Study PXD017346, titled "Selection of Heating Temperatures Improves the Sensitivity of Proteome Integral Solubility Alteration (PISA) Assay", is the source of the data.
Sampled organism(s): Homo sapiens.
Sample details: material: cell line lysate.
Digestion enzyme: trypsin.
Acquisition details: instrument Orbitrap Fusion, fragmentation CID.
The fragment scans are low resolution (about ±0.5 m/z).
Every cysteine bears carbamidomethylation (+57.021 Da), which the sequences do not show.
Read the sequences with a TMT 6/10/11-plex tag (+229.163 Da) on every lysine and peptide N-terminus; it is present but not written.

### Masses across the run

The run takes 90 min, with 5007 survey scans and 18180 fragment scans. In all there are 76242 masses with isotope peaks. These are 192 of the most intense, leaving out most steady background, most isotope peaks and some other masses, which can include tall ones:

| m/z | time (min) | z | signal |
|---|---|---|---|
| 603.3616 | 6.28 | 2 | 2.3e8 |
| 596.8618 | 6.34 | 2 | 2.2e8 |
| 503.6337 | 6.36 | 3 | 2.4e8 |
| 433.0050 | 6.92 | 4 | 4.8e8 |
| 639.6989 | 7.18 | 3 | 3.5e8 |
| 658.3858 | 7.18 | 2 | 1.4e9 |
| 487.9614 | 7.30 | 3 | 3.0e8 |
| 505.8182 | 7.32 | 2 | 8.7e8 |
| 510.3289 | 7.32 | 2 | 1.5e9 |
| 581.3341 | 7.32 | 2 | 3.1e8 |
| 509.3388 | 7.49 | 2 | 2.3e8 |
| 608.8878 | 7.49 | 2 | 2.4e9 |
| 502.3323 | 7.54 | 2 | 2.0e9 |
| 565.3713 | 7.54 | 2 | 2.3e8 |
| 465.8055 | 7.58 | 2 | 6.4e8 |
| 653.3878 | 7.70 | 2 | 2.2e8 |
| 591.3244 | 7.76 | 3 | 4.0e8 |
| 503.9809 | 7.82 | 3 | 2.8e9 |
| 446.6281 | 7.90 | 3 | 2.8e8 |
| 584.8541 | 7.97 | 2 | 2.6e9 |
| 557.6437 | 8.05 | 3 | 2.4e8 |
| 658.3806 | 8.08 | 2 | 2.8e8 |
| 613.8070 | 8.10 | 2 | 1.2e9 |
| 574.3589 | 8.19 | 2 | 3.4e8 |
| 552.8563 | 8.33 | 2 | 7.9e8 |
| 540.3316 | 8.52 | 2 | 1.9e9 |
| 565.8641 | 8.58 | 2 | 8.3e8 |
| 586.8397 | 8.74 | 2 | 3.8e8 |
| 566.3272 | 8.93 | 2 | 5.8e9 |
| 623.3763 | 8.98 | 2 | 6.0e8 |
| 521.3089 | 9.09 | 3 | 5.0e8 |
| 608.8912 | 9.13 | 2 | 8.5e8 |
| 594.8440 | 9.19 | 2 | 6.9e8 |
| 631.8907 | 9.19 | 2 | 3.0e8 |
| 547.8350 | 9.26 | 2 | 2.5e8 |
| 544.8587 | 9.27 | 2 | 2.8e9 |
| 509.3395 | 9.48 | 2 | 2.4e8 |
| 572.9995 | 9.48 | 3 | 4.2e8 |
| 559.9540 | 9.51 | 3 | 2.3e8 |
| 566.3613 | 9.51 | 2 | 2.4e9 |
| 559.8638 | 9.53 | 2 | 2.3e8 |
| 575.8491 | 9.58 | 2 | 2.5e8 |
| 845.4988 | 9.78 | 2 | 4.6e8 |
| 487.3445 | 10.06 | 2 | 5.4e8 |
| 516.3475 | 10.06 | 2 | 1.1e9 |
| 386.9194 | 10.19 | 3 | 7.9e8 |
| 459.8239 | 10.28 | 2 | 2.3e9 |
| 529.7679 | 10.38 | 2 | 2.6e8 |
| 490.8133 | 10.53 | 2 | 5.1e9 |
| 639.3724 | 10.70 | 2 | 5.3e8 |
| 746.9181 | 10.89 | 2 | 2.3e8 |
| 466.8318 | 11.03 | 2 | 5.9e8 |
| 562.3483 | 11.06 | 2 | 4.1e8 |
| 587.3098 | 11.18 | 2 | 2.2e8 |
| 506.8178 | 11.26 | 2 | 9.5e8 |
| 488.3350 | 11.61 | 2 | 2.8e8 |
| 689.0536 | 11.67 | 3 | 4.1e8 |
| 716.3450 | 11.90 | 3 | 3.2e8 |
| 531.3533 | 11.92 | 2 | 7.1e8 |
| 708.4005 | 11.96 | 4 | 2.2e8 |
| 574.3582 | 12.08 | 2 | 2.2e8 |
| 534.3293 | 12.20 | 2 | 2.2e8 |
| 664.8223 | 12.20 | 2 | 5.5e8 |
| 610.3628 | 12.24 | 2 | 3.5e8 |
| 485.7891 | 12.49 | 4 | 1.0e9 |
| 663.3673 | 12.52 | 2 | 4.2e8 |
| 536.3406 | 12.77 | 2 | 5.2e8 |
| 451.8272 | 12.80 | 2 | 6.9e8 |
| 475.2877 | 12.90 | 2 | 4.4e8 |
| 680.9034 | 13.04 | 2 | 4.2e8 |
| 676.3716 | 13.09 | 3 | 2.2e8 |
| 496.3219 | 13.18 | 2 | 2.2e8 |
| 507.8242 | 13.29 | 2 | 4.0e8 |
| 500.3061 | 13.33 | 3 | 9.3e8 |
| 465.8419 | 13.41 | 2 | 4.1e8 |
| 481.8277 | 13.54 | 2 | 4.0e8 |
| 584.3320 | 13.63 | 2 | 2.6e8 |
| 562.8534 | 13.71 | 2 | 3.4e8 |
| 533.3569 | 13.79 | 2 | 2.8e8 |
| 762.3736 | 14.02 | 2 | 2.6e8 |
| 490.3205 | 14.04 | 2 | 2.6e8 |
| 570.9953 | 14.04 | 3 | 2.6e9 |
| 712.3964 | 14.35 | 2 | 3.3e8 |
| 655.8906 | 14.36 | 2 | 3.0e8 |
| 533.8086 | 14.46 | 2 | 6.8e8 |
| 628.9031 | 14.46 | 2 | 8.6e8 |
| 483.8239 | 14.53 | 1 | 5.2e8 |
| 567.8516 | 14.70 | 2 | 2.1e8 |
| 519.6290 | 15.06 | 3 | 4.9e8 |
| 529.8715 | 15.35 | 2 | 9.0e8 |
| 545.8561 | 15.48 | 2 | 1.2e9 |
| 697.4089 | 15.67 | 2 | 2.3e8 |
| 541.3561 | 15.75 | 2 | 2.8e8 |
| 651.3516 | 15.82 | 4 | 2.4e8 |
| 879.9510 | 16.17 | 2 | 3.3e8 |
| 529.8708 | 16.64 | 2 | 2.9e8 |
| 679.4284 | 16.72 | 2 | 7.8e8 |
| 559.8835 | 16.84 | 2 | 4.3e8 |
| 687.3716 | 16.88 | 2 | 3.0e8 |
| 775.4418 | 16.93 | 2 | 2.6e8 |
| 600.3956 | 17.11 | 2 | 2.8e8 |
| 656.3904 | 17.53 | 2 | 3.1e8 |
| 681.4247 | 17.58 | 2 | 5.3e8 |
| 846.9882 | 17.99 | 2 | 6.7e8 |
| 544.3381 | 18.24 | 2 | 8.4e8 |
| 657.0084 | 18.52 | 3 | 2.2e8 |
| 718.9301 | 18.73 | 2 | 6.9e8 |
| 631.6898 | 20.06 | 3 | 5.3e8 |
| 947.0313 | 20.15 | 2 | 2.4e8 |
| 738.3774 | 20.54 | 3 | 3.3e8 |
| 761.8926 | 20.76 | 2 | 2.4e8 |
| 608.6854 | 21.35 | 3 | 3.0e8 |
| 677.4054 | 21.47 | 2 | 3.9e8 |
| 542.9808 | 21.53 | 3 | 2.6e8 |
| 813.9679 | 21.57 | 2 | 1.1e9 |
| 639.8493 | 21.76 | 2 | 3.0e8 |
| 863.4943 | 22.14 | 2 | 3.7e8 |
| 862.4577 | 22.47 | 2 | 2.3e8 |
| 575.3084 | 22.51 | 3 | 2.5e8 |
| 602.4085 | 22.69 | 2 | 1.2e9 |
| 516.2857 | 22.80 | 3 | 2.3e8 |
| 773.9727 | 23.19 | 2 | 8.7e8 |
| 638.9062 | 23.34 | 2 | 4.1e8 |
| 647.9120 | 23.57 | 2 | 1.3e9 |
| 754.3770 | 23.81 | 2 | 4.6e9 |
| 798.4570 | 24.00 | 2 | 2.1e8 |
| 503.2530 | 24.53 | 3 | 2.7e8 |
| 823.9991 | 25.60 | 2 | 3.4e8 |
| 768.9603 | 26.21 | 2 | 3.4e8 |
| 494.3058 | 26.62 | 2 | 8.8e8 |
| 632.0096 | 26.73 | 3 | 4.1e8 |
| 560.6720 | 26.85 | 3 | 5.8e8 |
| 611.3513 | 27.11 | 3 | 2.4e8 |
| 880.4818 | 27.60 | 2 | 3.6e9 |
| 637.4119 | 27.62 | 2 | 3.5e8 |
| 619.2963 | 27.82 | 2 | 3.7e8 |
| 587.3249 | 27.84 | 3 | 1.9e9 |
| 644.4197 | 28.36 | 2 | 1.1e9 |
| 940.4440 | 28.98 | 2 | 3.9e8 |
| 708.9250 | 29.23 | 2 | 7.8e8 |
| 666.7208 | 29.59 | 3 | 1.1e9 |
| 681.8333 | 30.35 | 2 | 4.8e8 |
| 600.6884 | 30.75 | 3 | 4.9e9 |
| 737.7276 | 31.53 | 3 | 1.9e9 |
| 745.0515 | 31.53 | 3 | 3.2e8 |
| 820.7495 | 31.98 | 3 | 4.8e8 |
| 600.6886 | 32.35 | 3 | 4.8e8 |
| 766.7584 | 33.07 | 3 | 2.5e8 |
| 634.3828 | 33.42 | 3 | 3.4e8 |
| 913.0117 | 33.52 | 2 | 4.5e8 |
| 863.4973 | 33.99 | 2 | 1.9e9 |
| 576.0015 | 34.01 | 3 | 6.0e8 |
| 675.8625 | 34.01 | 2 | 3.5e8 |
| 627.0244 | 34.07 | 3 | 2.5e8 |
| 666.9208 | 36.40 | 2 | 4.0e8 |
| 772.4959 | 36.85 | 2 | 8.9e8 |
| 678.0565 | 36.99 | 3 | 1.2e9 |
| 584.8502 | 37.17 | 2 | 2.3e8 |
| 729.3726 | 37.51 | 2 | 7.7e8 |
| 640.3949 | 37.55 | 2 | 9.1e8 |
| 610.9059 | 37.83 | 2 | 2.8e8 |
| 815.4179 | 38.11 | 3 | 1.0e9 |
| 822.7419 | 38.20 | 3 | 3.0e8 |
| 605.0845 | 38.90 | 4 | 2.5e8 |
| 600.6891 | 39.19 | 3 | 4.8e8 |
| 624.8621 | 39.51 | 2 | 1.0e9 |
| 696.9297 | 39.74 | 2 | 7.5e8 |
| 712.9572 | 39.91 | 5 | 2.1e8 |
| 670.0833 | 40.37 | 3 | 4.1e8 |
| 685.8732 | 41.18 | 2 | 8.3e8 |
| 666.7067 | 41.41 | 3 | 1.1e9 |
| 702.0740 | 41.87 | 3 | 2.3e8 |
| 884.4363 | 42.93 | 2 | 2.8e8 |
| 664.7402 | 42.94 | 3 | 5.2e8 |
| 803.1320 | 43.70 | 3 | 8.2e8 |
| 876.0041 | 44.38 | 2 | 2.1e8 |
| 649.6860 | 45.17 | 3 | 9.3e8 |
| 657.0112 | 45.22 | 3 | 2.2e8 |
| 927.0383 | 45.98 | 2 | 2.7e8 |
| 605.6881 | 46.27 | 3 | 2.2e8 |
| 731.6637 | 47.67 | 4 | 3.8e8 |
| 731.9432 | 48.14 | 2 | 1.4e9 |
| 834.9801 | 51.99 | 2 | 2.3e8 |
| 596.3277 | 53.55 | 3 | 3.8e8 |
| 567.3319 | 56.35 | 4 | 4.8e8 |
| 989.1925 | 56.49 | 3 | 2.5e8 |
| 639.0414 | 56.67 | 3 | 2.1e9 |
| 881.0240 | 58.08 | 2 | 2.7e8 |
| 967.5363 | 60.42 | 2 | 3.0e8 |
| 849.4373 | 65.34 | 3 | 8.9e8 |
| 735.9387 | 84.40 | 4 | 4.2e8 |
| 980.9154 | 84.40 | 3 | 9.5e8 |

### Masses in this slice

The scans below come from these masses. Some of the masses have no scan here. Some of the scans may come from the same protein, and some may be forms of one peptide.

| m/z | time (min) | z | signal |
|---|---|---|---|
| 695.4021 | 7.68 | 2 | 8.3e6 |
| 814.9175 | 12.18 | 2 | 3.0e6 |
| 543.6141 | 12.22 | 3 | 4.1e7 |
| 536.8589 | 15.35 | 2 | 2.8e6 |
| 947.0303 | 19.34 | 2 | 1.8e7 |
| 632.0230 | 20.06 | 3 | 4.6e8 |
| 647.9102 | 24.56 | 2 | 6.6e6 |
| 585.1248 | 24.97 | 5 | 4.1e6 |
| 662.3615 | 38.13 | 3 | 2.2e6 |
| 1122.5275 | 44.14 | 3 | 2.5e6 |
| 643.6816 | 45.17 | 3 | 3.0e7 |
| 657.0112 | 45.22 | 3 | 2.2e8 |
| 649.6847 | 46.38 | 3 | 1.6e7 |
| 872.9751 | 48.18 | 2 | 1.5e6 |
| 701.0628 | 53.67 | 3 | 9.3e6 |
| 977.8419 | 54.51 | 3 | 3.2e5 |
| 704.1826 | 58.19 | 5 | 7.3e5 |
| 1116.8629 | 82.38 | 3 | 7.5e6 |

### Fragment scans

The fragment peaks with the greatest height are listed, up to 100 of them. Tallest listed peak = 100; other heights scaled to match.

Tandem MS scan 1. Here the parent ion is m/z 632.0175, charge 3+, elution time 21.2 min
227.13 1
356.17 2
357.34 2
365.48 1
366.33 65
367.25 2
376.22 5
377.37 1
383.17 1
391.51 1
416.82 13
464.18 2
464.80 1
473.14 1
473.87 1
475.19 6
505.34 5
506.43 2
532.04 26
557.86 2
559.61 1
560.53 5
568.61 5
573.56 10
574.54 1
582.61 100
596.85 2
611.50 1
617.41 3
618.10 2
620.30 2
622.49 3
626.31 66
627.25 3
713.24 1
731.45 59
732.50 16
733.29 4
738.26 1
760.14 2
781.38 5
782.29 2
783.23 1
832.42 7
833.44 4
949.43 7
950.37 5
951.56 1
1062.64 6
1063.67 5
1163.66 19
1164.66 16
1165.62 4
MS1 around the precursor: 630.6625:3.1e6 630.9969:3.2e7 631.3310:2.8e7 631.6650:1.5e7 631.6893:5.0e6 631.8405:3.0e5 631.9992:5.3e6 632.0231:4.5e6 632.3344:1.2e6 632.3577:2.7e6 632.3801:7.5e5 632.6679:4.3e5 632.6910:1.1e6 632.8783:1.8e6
Top candidate: PYQYPALTPEQ(deam)K
How sure: 0.99
Not ruled out: n/a
What each peak is:
mz,ion
376.22,y1
505.34,y2
731.45,y4
366.33,y4++
832.42,y5
416.82,y5++
781.38,b4
949.43,b6
475.19,b6++
1062.64,b7
532.04,b7++
1163.66,b8
582.61,b8++
617.41,y3-NH3
573.56,b8-H2O++
626.31,precursor-H2O+++
377.37,y1 isotope
506.43,y2 isotope
732.50,y4 isotope
782.29,b4 isotope
833.44,y5 isotope
950.37,b6 isotope
1063.67,b7 isotope
1164.66,b8 isotope

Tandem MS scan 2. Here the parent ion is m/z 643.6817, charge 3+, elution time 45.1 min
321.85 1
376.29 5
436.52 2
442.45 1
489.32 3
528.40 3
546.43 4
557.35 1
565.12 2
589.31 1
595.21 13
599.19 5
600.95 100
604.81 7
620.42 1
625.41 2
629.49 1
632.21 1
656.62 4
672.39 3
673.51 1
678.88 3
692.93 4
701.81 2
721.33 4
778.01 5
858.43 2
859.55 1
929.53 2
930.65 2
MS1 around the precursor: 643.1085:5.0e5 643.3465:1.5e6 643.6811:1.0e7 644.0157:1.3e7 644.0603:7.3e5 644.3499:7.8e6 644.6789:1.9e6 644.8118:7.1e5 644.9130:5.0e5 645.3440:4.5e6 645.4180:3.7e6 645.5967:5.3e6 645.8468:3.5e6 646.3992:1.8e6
Top candidate: IVDDWAND(-h2o)GWGLK
How sure: 0.35
Not ruled out: n/a
What each peak is:
mz,ion
376.29,y1
489.32,y2
546.43,y3
557.35,b3
672.39,b4
858.43,b5
929.53,b6
528.40,y3-H2O
673.51,b4 isotope
859.55,b5 isotope
930.65,b6 isotope

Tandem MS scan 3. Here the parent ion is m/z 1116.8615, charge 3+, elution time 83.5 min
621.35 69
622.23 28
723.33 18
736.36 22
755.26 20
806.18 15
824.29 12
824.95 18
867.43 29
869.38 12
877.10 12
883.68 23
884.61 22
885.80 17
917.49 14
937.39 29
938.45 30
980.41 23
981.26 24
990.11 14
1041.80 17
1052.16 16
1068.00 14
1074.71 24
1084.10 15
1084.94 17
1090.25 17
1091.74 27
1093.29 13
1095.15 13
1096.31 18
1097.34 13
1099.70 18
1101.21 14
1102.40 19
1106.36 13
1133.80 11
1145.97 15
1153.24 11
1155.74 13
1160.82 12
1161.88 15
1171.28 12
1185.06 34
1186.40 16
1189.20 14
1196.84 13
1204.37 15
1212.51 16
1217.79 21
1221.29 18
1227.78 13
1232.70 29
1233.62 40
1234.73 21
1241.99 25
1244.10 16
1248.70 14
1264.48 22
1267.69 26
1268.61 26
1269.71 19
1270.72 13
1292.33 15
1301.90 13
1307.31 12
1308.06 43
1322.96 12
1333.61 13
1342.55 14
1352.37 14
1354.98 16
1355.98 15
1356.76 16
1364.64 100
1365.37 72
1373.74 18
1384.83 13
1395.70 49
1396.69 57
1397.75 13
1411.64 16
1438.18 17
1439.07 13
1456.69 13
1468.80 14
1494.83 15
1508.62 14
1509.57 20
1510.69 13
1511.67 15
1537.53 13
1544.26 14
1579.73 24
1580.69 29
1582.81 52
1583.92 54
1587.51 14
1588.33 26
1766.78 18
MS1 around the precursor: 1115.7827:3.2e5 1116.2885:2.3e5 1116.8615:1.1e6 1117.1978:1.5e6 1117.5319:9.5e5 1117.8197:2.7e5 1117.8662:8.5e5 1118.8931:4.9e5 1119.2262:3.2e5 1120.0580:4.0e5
Top candidate: DTNYTLN(deam)TDSLDWALYDHLMDFLADR
How sure: 0.75
Not ruled out: n/a
What each peak is:
mz,ion
621.35,y5
736.36,y6
867.43,y7
980.41,y8
1395.70,y11
1508.62,y12
1579.73,y13
883.68,y14++
723.33,b4
1468.80,b11
1185.06,b18++
1307.31,b20++
1364.64,b21++
1438.18,b22++
1494.83,b23++
1232.70,y10 or b19-H2O++
622.23,y5 isotope
1580.69,y13 isotope

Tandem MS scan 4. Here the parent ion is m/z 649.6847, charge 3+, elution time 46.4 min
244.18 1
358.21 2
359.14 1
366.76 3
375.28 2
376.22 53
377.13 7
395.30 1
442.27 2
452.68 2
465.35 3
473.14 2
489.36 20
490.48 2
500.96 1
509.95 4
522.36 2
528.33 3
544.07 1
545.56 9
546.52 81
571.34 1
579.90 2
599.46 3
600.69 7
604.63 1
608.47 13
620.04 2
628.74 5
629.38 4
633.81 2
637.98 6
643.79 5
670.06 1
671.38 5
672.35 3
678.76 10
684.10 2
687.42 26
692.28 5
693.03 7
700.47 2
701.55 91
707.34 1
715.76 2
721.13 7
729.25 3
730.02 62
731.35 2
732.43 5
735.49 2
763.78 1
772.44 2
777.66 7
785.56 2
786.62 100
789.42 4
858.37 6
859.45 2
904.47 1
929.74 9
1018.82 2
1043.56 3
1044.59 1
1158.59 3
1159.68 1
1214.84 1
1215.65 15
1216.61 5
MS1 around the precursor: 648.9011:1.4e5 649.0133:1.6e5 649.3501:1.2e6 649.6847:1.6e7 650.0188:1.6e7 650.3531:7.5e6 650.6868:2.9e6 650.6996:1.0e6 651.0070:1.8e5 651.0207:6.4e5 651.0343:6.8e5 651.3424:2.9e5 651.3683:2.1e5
Top candidate: IVDDWANDGWGLK
How sure: 0.99
Not ruled out: n/a
What each peak is:
mz,ion
376.22,y1
489.36,y2
546.52,y3
732.43,y4
366.76,y4++
789.42,y5
509.95,y7++
545.56,y8++
858.37,b5
929.74,b6
465.35,b6++
1043.56,b7
1158.59,b8
579.90,b8++
1215.65,b9
608.47,b9++
701.55,b10++
730.02,b11++
786.62,b12++
528.33,y3-H2O
629.38,y9-H2O++
599.46,b9-H2O++
643.79,precursor-H2O+++
377.13,y1 isotope
490.48,y2 isotope
859.45,b5 isotope
1044.59,b7 isotope
1159.68,b8 isotope
1216.61,b9 isotope

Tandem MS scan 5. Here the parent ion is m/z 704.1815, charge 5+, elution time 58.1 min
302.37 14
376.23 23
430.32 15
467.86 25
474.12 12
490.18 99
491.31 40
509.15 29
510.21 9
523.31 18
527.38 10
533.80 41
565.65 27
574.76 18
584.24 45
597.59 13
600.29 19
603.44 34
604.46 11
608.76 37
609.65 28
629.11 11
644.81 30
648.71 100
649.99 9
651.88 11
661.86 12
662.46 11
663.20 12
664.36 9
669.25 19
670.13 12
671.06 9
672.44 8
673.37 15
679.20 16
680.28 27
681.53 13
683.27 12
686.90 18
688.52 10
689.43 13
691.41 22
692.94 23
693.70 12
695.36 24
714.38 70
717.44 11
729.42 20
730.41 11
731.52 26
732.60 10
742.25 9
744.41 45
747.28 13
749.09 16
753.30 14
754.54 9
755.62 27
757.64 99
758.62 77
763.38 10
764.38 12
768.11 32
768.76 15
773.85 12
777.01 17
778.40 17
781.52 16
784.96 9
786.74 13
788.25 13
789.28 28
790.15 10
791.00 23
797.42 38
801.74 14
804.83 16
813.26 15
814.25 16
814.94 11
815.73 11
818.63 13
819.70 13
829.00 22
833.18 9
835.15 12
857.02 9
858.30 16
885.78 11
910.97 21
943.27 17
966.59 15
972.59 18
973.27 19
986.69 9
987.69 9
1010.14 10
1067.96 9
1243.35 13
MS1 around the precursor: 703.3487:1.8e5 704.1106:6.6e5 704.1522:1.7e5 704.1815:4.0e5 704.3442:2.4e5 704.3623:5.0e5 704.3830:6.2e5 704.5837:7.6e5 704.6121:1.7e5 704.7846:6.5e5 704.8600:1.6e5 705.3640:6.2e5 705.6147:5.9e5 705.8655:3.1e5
Top candidate: TVPPAVTGITFLSGGQSEEEASINLNAIN(deam)K
How sure: 0.25
Not ruled out: TVPPAVTGITFLSGGQSEEEASINLN(deam)AINK (0.15); TVPPAVTGITFLSGGQSEEEASIN(deam)LNAINK (0.15)
The peaks do not settle the modification site.
What each peak is for the leading candidate:
mz,ion
376.23,y1
789.28,y5
608.76,y9++
430.32,b2
527.38,b3
695.36,b5
757.64,b13++
986.69,b18++
790.15,y5 isotope

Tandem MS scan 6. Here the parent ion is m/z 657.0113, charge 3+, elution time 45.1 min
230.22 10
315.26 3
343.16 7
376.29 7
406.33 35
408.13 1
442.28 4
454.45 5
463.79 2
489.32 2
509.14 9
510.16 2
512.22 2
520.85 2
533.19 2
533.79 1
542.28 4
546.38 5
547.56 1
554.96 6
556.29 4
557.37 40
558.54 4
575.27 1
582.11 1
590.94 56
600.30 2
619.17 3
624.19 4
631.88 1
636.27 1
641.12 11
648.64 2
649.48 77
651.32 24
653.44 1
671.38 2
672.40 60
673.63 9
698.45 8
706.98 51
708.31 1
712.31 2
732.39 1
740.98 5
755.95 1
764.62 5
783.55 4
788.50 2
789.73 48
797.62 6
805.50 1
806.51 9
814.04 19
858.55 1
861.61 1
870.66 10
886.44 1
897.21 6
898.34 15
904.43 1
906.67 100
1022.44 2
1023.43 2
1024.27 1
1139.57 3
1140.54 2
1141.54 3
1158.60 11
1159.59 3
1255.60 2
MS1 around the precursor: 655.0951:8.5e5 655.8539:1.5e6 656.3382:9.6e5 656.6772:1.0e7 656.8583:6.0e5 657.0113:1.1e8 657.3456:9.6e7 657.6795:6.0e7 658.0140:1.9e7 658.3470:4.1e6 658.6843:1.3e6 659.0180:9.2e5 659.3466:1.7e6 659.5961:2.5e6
Compared with scan 4, the neutral mass is about 21.98 Da heavier. The peaks in common include scan 4's y1, y3 and y5. Moved by the same mass, divided by the ion's charge: scan 4's b8++ to 590.94, b11++ to 740.98, b12++ to 797.62, y8++ to 556.29.
Top candidate: IVDDWANDGWGLK plus a sodium ion in place of a proton (+21.982 Da), site not determined
How sure: 0.90
Not ruled out: n/a
What each peak is:
mz,ion
376.29,y1
546.38,y3
789.73,y5
556.29,y8++
649.48,y9++
706.98,y10++
764.62,y11++
814.04,y12++
343.16,b1
442.28,b2
557.37,b3
672.40,b4
590.94,b8++
740.98,b11++
797.62,b12++
641.12,y9-NH3++
788.50,b12-H2O++
315.26,a1
651.32,precursor-H2O+++
547.56,y3 isotope
558.54,b3 isotope

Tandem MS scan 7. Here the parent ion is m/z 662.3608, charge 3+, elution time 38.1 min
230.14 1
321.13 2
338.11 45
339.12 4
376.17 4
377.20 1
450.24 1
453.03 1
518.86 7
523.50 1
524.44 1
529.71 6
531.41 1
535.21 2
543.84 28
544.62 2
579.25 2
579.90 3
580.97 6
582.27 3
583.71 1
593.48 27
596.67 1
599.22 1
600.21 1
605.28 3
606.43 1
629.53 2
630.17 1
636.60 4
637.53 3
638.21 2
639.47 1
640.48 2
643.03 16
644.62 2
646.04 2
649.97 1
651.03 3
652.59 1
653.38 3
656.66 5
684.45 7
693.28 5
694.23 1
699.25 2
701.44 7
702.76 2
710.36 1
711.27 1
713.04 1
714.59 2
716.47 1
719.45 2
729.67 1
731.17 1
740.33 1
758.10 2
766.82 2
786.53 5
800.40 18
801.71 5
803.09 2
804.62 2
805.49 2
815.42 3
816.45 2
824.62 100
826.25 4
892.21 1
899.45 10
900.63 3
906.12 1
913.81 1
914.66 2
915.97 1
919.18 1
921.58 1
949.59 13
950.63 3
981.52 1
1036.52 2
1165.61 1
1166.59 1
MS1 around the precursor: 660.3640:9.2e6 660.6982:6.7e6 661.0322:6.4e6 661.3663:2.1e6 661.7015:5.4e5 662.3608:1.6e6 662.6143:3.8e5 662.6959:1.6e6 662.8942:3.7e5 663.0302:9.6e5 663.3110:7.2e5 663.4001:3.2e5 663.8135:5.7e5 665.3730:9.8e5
Top candidate: VLSSLGYHVVTFDYR
How sure: 0.99
Not ruled out: n/a
What each peak is:
mz,ion
338.11,y2
701.44,y5
800.40,y6
899.45,y7
1036.52,y8
518.86,y8++
786.53,b6
949.59,b7
543.84,b8++
593.48,b9++
643.03,b10++
824.62,b13++
582.27,y4-H2O
900.63,y7 isotope
950.63,b7 isotope

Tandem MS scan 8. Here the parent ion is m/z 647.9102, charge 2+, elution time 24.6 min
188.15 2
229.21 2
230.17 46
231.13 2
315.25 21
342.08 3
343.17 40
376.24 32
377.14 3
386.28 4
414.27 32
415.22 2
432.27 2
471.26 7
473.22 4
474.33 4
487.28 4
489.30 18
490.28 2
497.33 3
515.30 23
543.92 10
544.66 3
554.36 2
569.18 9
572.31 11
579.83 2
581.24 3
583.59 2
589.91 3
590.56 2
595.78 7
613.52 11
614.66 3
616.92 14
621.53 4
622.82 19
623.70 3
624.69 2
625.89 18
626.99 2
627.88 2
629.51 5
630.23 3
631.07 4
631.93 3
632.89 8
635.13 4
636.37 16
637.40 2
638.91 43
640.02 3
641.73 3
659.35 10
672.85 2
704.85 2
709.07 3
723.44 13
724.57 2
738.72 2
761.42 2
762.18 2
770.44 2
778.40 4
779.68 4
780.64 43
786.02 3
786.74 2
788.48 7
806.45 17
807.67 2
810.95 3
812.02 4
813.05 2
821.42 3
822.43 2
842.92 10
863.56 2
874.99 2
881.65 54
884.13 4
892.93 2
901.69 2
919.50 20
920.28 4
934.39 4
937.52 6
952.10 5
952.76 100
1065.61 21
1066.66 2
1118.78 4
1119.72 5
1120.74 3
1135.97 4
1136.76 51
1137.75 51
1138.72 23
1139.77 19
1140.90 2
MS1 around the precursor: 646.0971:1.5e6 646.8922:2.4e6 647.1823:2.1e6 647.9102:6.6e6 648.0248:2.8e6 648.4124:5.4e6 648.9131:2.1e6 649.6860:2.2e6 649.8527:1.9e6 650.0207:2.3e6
Top candidate: IATGSFLK
How sure: 0.99
Not ruled out: n/a
What each peak is:
mz,ion
376.24,y1
489.30,y2
636.37,y3
723.44,y4
780.64,y5
881.65,y6
952.76,y7
343.17,b1
414.27,b2
515.30,b3
572.31,b4
659.35,b5
806.45,b6
919.50,b7
863.56,y6-H2O
497.33,b3-H2O
554.36,b4-H2O
788.48,b6-H2O
315.25,a1
386.28,a2
487.28,a3
778.40,a6
638.91,precursor-H2O++
377.14,y1 isotope
415.22,b2 isotope
490.28,y2 isotope
637.40,y3 isotope
724.57,y4 isotope

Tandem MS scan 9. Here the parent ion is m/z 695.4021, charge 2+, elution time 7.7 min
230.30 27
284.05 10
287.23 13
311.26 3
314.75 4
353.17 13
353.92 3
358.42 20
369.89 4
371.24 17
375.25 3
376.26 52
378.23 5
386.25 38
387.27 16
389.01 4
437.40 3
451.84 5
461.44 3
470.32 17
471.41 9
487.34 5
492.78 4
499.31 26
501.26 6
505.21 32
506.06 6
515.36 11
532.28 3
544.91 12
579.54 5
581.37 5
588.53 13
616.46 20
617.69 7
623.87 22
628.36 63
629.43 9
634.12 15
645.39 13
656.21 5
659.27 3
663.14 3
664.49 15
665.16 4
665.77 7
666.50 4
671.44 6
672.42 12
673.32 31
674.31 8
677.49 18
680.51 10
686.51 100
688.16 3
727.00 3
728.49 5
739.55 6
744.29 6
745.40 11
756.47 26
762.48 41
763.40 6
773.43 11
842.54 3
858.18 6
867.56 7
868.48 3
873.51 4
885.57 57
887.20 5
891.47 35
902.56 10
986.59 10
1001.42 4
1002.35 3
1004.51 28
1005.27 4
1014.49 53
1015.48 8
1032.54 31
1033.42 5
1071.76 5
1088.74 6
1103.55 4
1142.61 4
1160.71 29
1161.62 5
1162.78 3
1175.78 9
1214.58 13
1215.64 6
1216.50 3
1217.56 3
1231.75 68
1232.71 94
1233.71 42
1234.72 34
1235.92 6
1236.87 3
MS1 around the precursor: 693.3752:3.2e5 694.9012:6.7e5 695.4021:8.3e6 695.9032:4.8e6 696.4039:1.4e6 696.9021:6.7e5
Top candidate: GVLEQEEK
How sure: 0.99
Not ruled out: n/a
What each peak is:
mz,ion
376.26,y1
505.21,y2
762.48,y4
891.47,y5
1004.51,y6
1103.55,y7
287.23,b1
386.25,b2
499.31,b3
628.36,b4
756.47,b5
885.57,b6
1014.49,b7
487.34,y2-H2O
745.40,y4-NH3
873.51,y5-H2O
867.56,b6-H2O
986.59,y6-H2O or a7
686.51,precursor-H2O++
506.06,y2 isotope
629.43,b4 isotope
763.40,y4 isotope
1015.48,b7 isotope

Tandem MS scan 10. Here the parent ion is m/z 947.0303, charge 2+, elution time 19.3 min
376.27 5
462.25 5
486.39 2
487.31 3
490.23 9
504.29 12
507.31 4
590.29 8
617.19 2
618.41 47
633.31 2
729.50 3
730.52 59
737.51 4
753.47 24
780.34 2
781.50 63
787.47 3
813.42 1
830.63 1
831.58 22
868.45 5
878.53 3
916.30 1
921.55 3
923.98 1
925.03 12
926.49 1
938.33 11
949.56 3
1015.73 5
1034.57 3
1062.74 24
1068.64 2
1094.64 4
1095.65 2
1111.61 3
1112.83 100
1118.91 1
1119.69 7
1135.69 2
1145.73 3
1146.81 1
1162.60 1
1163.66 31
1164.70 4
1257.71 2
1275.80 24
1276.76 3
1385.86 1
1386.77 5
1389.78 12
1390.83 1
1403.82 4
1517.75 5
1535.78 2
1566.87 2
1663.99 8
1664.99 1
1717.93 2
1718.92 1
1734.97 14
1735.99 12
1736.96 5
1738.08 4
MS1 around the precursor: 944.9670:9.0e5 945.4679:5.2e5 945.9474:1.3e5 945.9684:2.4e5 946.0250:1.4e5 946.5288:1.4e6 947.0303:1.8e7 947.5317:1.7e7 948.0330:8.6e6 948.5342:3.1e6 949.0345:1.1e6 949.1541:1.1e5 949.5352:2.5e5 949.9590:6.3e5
Compared with scan 1, the neutral mass is about 0.98 Da lighter. Shared peaks include scan 1's b4, b6, b7, b8 and y1.
Top candidate: PYQYPALTPEQK
How sure: 0.99
Not ruled out: n/a
What each peak is:
mz,ion
376.27,y1
504.29,y2
730.52,y4
831.58,y5
1015.73,y7
1112.83,y8
1275.80,y9
1403.82,y10
1566.87,y11
490.23,b2
618.41,b3
781.50,b4
878.53,b5
949.56,b6
1062.74,b7
1163.66,b8
1389.78,b10
1517.75,b11
486.39,y2-H2O
487.31,y2-NH3
1094.64,y8-H2O
1385.86,y10-H2O
1386.77,y10-NH3
1145.73,b8-H2O
462.25,a2
590.29,a3
753.47,a4
921.55,a6
1034.57,a7
938.33,precursor-H2O++
1164.70,b8 isotope
1276.76,y9 isotope
1390.83,b10 isotope

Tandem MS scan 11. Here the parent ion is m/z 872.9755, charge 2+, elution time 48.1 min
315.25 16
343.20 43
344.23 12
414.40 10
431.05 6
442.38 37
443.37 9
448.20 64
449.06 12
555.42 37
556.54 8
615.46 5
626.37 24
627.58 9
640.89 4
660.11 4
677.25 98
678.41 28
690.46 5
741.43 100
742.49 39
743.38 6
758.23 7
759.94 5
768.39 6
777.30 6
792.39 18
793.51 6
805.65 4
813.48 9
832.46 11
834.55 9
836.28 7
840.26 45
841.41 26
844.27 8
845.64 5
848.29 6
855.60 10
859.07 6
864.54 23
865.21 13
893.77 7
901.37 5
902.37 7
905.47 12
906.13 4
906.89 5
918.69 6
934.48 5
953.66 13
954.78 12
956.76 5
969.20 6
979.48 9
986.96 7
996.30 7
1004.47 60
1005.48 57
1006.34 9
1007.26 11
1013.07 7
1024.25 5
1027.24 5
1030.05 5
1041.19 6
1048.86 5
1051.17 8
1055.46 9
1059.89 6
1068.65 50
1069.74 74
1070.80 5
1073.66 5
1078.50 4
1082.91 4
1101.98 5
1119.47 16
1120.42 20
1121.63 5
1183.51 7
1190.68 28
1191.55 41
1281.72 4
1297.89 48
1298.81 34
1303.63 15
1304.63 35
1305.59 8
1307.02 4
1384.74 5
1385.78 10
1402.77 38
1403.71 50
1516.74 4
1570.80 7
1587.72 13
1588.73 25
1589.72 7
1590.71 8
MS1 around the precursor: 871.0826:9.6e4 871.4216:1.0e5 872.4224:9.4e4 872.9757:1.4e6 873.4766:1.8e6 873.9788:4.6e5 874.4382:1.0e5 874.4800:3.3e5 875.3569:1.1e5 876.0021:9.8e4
Top candidate: IVLADVIDNDSWR
How sure: 0.99
Not ruled out: n/a
What each peak is:
mz,ion
448.20,y3
677.25,y5
792.39,y6
905.47,y7
1004.47,y8
1119.47,y9
1190.68,y10
1303.63,y11
1402.77,y12
343.20,b1
442.38,b2
555.42,b3
626.37,b4
741.43,b5
953.66,b7
1068.65,b8
1570.80,b12
315.25,a1
414.40,a2
443.37,b2 isotope
449.06,y3 isotope
556.54,b3 isotope
678.41,y5 isotope
742.49,b5 isotope
793.51,y6 isotope

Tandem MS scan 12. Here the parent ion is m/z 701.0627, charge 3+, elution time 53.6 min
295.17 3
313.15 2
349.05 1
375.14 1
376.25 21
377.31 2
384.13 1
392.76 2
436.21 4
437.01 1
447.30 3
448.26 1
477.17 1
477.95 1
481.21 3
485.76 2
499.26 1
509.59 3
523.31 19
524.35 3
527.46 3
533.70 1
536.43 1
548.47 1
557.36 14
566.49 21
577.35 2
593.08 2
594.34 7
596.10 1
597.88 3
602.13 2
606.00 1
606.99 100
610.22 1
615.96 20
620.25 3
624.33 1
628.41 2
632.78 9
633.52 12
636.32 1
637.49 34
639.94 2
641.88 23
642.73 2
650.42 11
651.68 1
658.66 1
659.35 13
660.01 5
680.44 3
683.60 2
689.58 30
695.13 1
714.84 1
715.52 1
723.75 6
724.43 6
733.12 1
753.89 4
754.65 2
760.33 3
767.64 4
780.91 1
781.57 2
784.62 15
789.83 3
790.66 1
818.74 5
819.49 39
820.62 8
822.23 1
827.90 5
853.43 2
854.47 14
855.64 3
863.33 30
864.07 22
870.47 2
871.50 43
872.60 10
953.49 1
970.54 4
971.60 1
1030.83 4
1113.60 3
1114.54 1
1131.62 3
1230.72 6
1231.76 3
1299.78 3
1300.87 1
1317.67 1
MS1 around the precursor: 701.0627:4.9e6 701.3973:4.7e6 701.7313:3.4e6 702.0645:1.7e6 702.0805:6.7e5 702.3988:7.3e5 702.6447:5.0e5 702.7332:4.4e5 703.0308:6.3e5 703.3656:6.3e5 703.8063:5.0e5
Top candidate: FTVLEPNTVSFNFK
How sure: 0.99
Not ruled out: n/a
What each peak is:
mz,ion
376.25,y1
523.31,y2
637.49,y3
784.62,y4
392.76,y4++
871.50,y5
970.54,y6
485.76,y6++
641.88,y9++
577.35,b3
819.49,b5
1131.62,b8
566.49,b8++
1230.72,b9
615.96,b9++
659.35,b10++
527.46,y7-H2O++
632.78,y9-H2O++
753.89,y11-H2O++
1113.60,b8-H2O
557.36,b8-H2O++
606.99,b9-H2O++
1299.78,b10-H2O
650.42,b10-H2O++
863.33,y13++ or b13++
524.35,y2 isotope
820.62,b5 isotope
872.60,y5 isotope
971.60,y6 isotope
1114.54,b8-H2O isotope
1231.76,b9 isotope
1300.87,b10-H2O isotope

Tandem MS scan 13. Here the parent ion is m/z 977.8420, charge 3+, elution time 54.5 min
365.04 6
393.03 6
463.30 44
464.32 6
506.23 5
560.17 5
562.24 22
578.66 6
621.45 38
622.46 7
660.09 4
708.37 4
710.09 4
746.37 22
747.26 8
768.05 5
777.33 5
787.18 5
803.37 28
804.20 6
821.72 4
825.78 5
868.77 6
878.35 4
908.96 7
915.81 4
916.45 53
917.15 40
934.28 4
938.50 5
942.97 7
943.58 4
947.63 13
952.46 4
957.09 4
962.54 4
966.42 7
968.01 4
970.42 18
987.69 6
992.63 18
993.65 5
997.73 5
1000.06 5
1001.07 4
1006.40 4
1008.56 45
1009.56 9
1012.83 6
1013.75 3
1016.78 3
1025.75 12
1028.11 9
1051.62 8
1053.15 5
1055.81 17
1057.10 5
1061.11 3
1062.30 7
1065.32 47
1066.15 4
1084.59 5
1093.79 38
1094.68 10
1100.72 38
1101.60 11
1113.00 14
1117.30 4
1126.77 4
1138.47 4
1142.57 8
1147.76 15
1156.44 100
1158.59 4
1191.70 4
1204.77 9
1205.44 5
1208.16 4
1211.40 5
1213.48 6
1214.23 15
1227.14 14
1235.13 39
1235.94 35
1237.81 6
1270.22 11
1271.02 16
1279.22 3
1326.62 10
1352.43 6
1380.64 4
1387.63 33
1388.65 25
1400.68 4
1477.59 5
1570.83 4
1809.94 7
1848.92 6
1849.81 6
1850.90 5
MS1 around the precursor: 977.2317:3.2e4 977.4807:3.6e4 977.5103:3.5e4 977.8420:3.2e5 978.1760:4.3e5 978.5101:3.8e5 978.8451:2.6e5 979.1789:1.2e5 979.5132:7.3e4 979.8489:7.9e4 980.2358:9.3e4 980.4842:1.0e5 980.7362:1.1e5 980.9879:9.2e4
Top candidate: unidentified

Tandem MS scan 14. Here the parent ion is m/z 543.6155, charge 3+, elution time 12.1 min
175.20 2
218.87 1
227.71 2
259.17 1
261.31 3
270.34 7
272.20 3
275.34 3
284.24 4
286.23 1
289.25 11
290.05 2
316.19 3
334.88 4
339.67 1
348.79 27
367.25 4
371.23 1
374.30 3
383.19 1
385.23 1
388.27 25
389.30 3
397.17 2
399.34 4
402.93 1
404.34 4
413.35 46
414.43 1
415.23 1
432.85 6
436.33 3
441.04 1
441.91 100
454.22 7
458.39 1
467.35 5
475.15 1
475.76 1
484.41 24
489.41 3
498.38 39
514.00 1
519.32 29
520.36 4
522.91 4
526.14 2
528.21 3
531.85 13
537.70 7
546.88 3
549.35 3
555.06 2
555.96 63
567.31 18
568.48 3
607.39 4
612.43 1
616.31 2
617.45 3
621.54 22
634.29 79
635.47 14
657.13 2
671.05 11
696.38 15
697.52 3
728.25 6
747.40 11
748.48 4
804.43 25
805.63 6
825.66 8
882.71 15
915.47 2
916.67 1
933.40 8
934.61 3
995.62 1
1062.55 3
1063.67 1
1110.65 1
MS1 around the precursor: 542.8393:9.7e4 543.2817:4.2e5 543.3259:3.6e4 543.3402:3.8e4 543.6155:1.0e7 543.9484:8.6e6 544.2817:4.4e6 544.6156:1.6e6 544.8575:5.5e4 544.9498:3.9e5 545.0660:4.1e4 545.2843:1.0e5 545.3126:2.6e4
Top candidate: HSLEEGLDMVNR
How sure: 0.99
Not ruled out: n/a
What each peak is:
mz,ion
289.25,y2
388.27,y3
519.32,y4
634.29,y5
747.40,y6
374.30,y6++
804.43,y7
933.40,y8
467.35,y8++
1062.55,y9
531.85,y9++
367.25,b1
454.22,b2
567.31,b3
284.24,b3++
696.38,b4
348.79,b4++
413.35,b5++
441.91,b6++
498.38,b7++
555.96,b8++
621.54,b9++
671.05,b10++
272.20,y2-NH3
436.33,b2-H2O
549.35,b3-H2O
432.85,b6-H2O++
489.41,b7-H2O++
546.88,b8-H2O++
389.30,y3 isotope
520.36,y4 isotope
568.48,b3 isotope
635.47,y5 isotope
697.52,b4 isotope
748.48,y6 isotope
1063.67,y9 isotope

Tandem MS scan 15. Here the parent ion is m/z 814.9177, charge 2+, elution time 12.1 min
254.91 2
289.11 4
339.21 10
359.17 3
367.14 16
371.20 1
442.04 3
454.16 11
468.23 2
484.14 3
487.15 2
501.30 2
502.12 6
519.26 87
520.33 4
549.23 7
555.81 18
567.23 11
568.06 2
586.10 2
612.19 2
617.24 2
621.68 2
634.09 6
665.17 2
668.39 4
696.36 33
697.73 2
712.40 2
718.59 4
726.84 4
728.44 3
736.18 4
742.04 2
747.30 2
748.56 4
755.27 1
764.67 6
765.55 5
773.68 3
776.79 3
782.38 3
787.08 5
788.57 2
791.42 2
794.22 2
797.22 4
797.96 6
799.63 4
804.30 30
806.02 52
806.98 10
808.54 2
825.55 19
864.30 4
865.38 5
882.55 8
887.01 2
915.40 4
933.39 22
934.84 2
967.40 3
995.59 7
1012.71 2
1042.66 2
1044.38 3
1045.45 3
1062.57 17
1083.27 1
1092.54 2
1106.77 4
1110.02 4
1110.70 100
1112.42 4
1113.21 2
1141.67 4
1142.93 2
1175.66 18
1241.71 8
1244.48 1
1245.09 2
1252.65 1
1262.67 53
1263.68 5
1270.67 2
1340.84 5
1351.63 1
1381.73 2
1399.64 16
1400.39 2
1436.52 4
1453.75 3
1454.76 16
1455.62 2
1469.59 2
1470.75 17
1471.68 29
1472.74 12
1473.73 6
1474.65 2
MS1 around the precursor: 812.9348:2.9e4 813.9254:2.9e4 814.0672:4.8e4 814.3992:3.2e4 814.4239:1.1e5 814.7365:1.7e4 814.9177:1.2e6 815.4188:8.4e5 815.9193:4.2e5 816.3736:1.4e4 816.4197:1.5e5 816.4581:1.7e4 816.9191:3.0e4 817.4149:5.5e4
The same neutral mass as scan 14, in a different charge state and at about the same time. Recurring here: scan 14's b3, b4, b8++, y2, y4, y7, y8 and y9.
Top candidate: HSLEEGLDMVNR
How sure: 0.99
Not ruled out: n/a
What each peak is:
mz,ion
289.11,y2
519.26,y4
804.30,y7
933.39,y8
1062.57,y9
1175.66,y10
1262.67,y11
367.14,b1
454.16,b2
567.23,b3
696.36,b4
825.55,b5
882.55,b6
995.59,b7
1110.70,b8
555.81,b8++
1241.71,b9
1340.84,b10
1454.76,b11
915.40,y8-H2O
1044.38,y9-H2O
339.21,a1
668.39,a4
806.02,precursor-H2O++
520.33,y4 isotope
568.06,b3 isotope
1263.68,y11 isotope
1455.62,b11 isotope

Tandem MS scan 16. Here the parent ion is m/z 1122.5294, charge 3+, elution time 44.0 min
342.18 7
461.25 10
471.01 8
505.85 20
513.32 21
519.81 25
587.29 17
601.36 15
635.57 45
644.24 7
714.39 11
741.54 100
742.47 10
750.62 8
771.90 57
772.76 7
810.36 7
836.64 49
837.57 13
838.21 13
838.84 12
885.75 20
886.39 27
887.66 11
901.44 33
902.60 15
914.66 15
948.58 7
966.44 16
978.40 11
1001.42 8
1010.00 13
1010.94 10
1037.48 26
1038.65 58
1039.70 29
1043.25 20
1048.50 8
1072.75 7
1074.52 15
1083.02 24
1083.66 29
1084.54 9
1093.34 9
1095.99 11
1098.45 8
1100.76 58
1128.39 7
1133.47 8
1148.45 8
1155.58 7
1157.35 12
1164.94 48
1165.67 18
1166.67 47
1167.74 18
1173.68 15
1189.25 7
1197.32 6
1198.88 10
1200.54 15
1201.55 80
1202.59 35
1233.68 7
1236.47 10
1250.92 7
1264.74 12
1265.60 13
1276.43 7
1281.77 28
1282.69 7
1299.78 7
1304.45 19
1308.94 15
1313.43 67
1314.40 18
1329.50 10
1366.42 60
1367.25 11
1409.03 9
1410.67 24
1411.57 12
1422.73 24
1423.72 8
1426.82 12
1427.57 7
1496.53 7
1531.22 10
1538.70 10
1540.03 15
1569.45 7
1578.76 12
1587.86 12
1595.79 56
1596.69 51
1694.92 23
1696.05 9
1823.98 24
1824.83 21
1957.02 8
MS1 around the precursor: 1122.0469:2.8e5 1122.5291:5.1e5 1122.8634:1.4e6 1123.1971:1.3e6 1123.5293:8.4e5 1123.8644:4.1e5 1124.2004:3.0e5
Top candidate: ALVLDCHYPEDEVGQEDEAESDIFSIR
How sure: 0.99
Not ruled out: n/a
What each peak is:
mz,ion
635.57,y5
750.62,y6
966.44,y8
1037.48,y9
1166.67,y10
1281.77,y11
1410.67,y12
1538.70,y13
1595.79,y14
1694.92,y15
1823.98,y16
1083.02,y19++
1313.43,y22++
513.32,b3
741.54,b5
901.44,b6
1038.65,b7
1201.55,b8
601.36,b8++
714.39,b10++
771.90,b11++
836.64,b12++
886.39,b13++
914.66,b14++
978.40,b15++
1043.25,b16++
1100.76,b17++
1200.54,b19++
1308.94,b21++
1366.42,b22++
1422.73,b23++
1496.53,b24++
1540.03,b25++
948.58,y8-H2O
1155.58,y20-H2O++
1299.78,b21-H2O++
1173.68,a8
1164.94,y20++ or b18++
742.47,b5 isotope
902.60,b6 isotope
1039.70,b7 isotope
1167.74,y10 isotope
1202.59,b8 isotope
1282.69,y11 isotope
1411.57,y12 isotope
1596.69,y14 isotope
1696.05,y15 isotope
1824.83,y16 isotope

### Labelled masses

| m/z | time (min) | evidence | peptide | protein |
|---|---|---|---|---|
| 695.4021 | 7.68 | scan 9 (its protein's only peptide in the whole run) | GVLEQEEK | CLGN (rests on one peptide) |
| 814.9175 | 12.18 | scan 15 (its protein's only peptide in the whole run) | HSLEEGLDMVNR | PABIR2 (rests on one peptide) |
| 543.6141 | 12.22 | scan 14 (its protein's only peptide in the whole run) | HSLEEGLDMVNR | PABIR2 (rests on one peptide) |
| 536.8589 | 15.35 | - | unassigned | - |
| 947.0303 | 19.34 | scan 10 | PYQYPALTPEQK | ALDOA |
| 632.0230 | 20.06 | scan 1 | PYQYPALTPEQ(deam)K | ALDOA |
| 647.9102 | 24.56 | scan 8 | IATGSFLK | PAICS |
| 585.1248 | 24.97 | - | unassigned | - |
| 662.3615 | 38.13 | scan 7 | VLSSLGYHVVTFDYR | ABHD12 |
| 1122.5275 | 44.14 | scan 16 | ALVLDCHYPEDEVGQEDEAESDIFSIR | C1QBP |
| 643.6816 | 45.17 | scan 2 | IVDDWAND(-h2o)GWGLK (only a guess) | CANX, if the peptide is right |
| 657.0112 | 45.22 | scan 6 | IVDDWANDGWGLK with a sodium ion in place of a proton (+21.982 Da) (unlocalised) | CANX |
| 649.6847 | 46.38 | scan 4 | IVDDWANDGWGLK | CANX |
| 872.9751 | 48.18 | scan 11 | IVLADVIDNDSWR | PAICS |
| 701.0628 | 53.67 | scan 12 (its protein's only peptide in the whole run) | FTVLEPNTVSFNFK | MTMR6 (rests on one peptide) |
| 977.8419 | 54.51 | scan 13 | unassigned | - |
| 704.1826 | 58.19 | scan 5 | TVPPAVTGITFLSGGQSEEEASINLNAIN(deam)K (only a guess) | ALDOA, if the peptide is right |
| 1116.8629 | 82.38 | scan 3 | DTNYTLN(deam)TDSLDWALYDHLMDFLADR (uncertain) | C1QBP, if the peptide is right |

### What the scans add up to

- Scans 8 and 11: 2 peptides of Bifunctional phosphoribosylaminoimidazole carboxylase/phosphoribosylaminoimidazole succinocarboxamide synthetase (PAICS, P22234). These scans cover residues 103-110 and 203-215 of its 425 residues.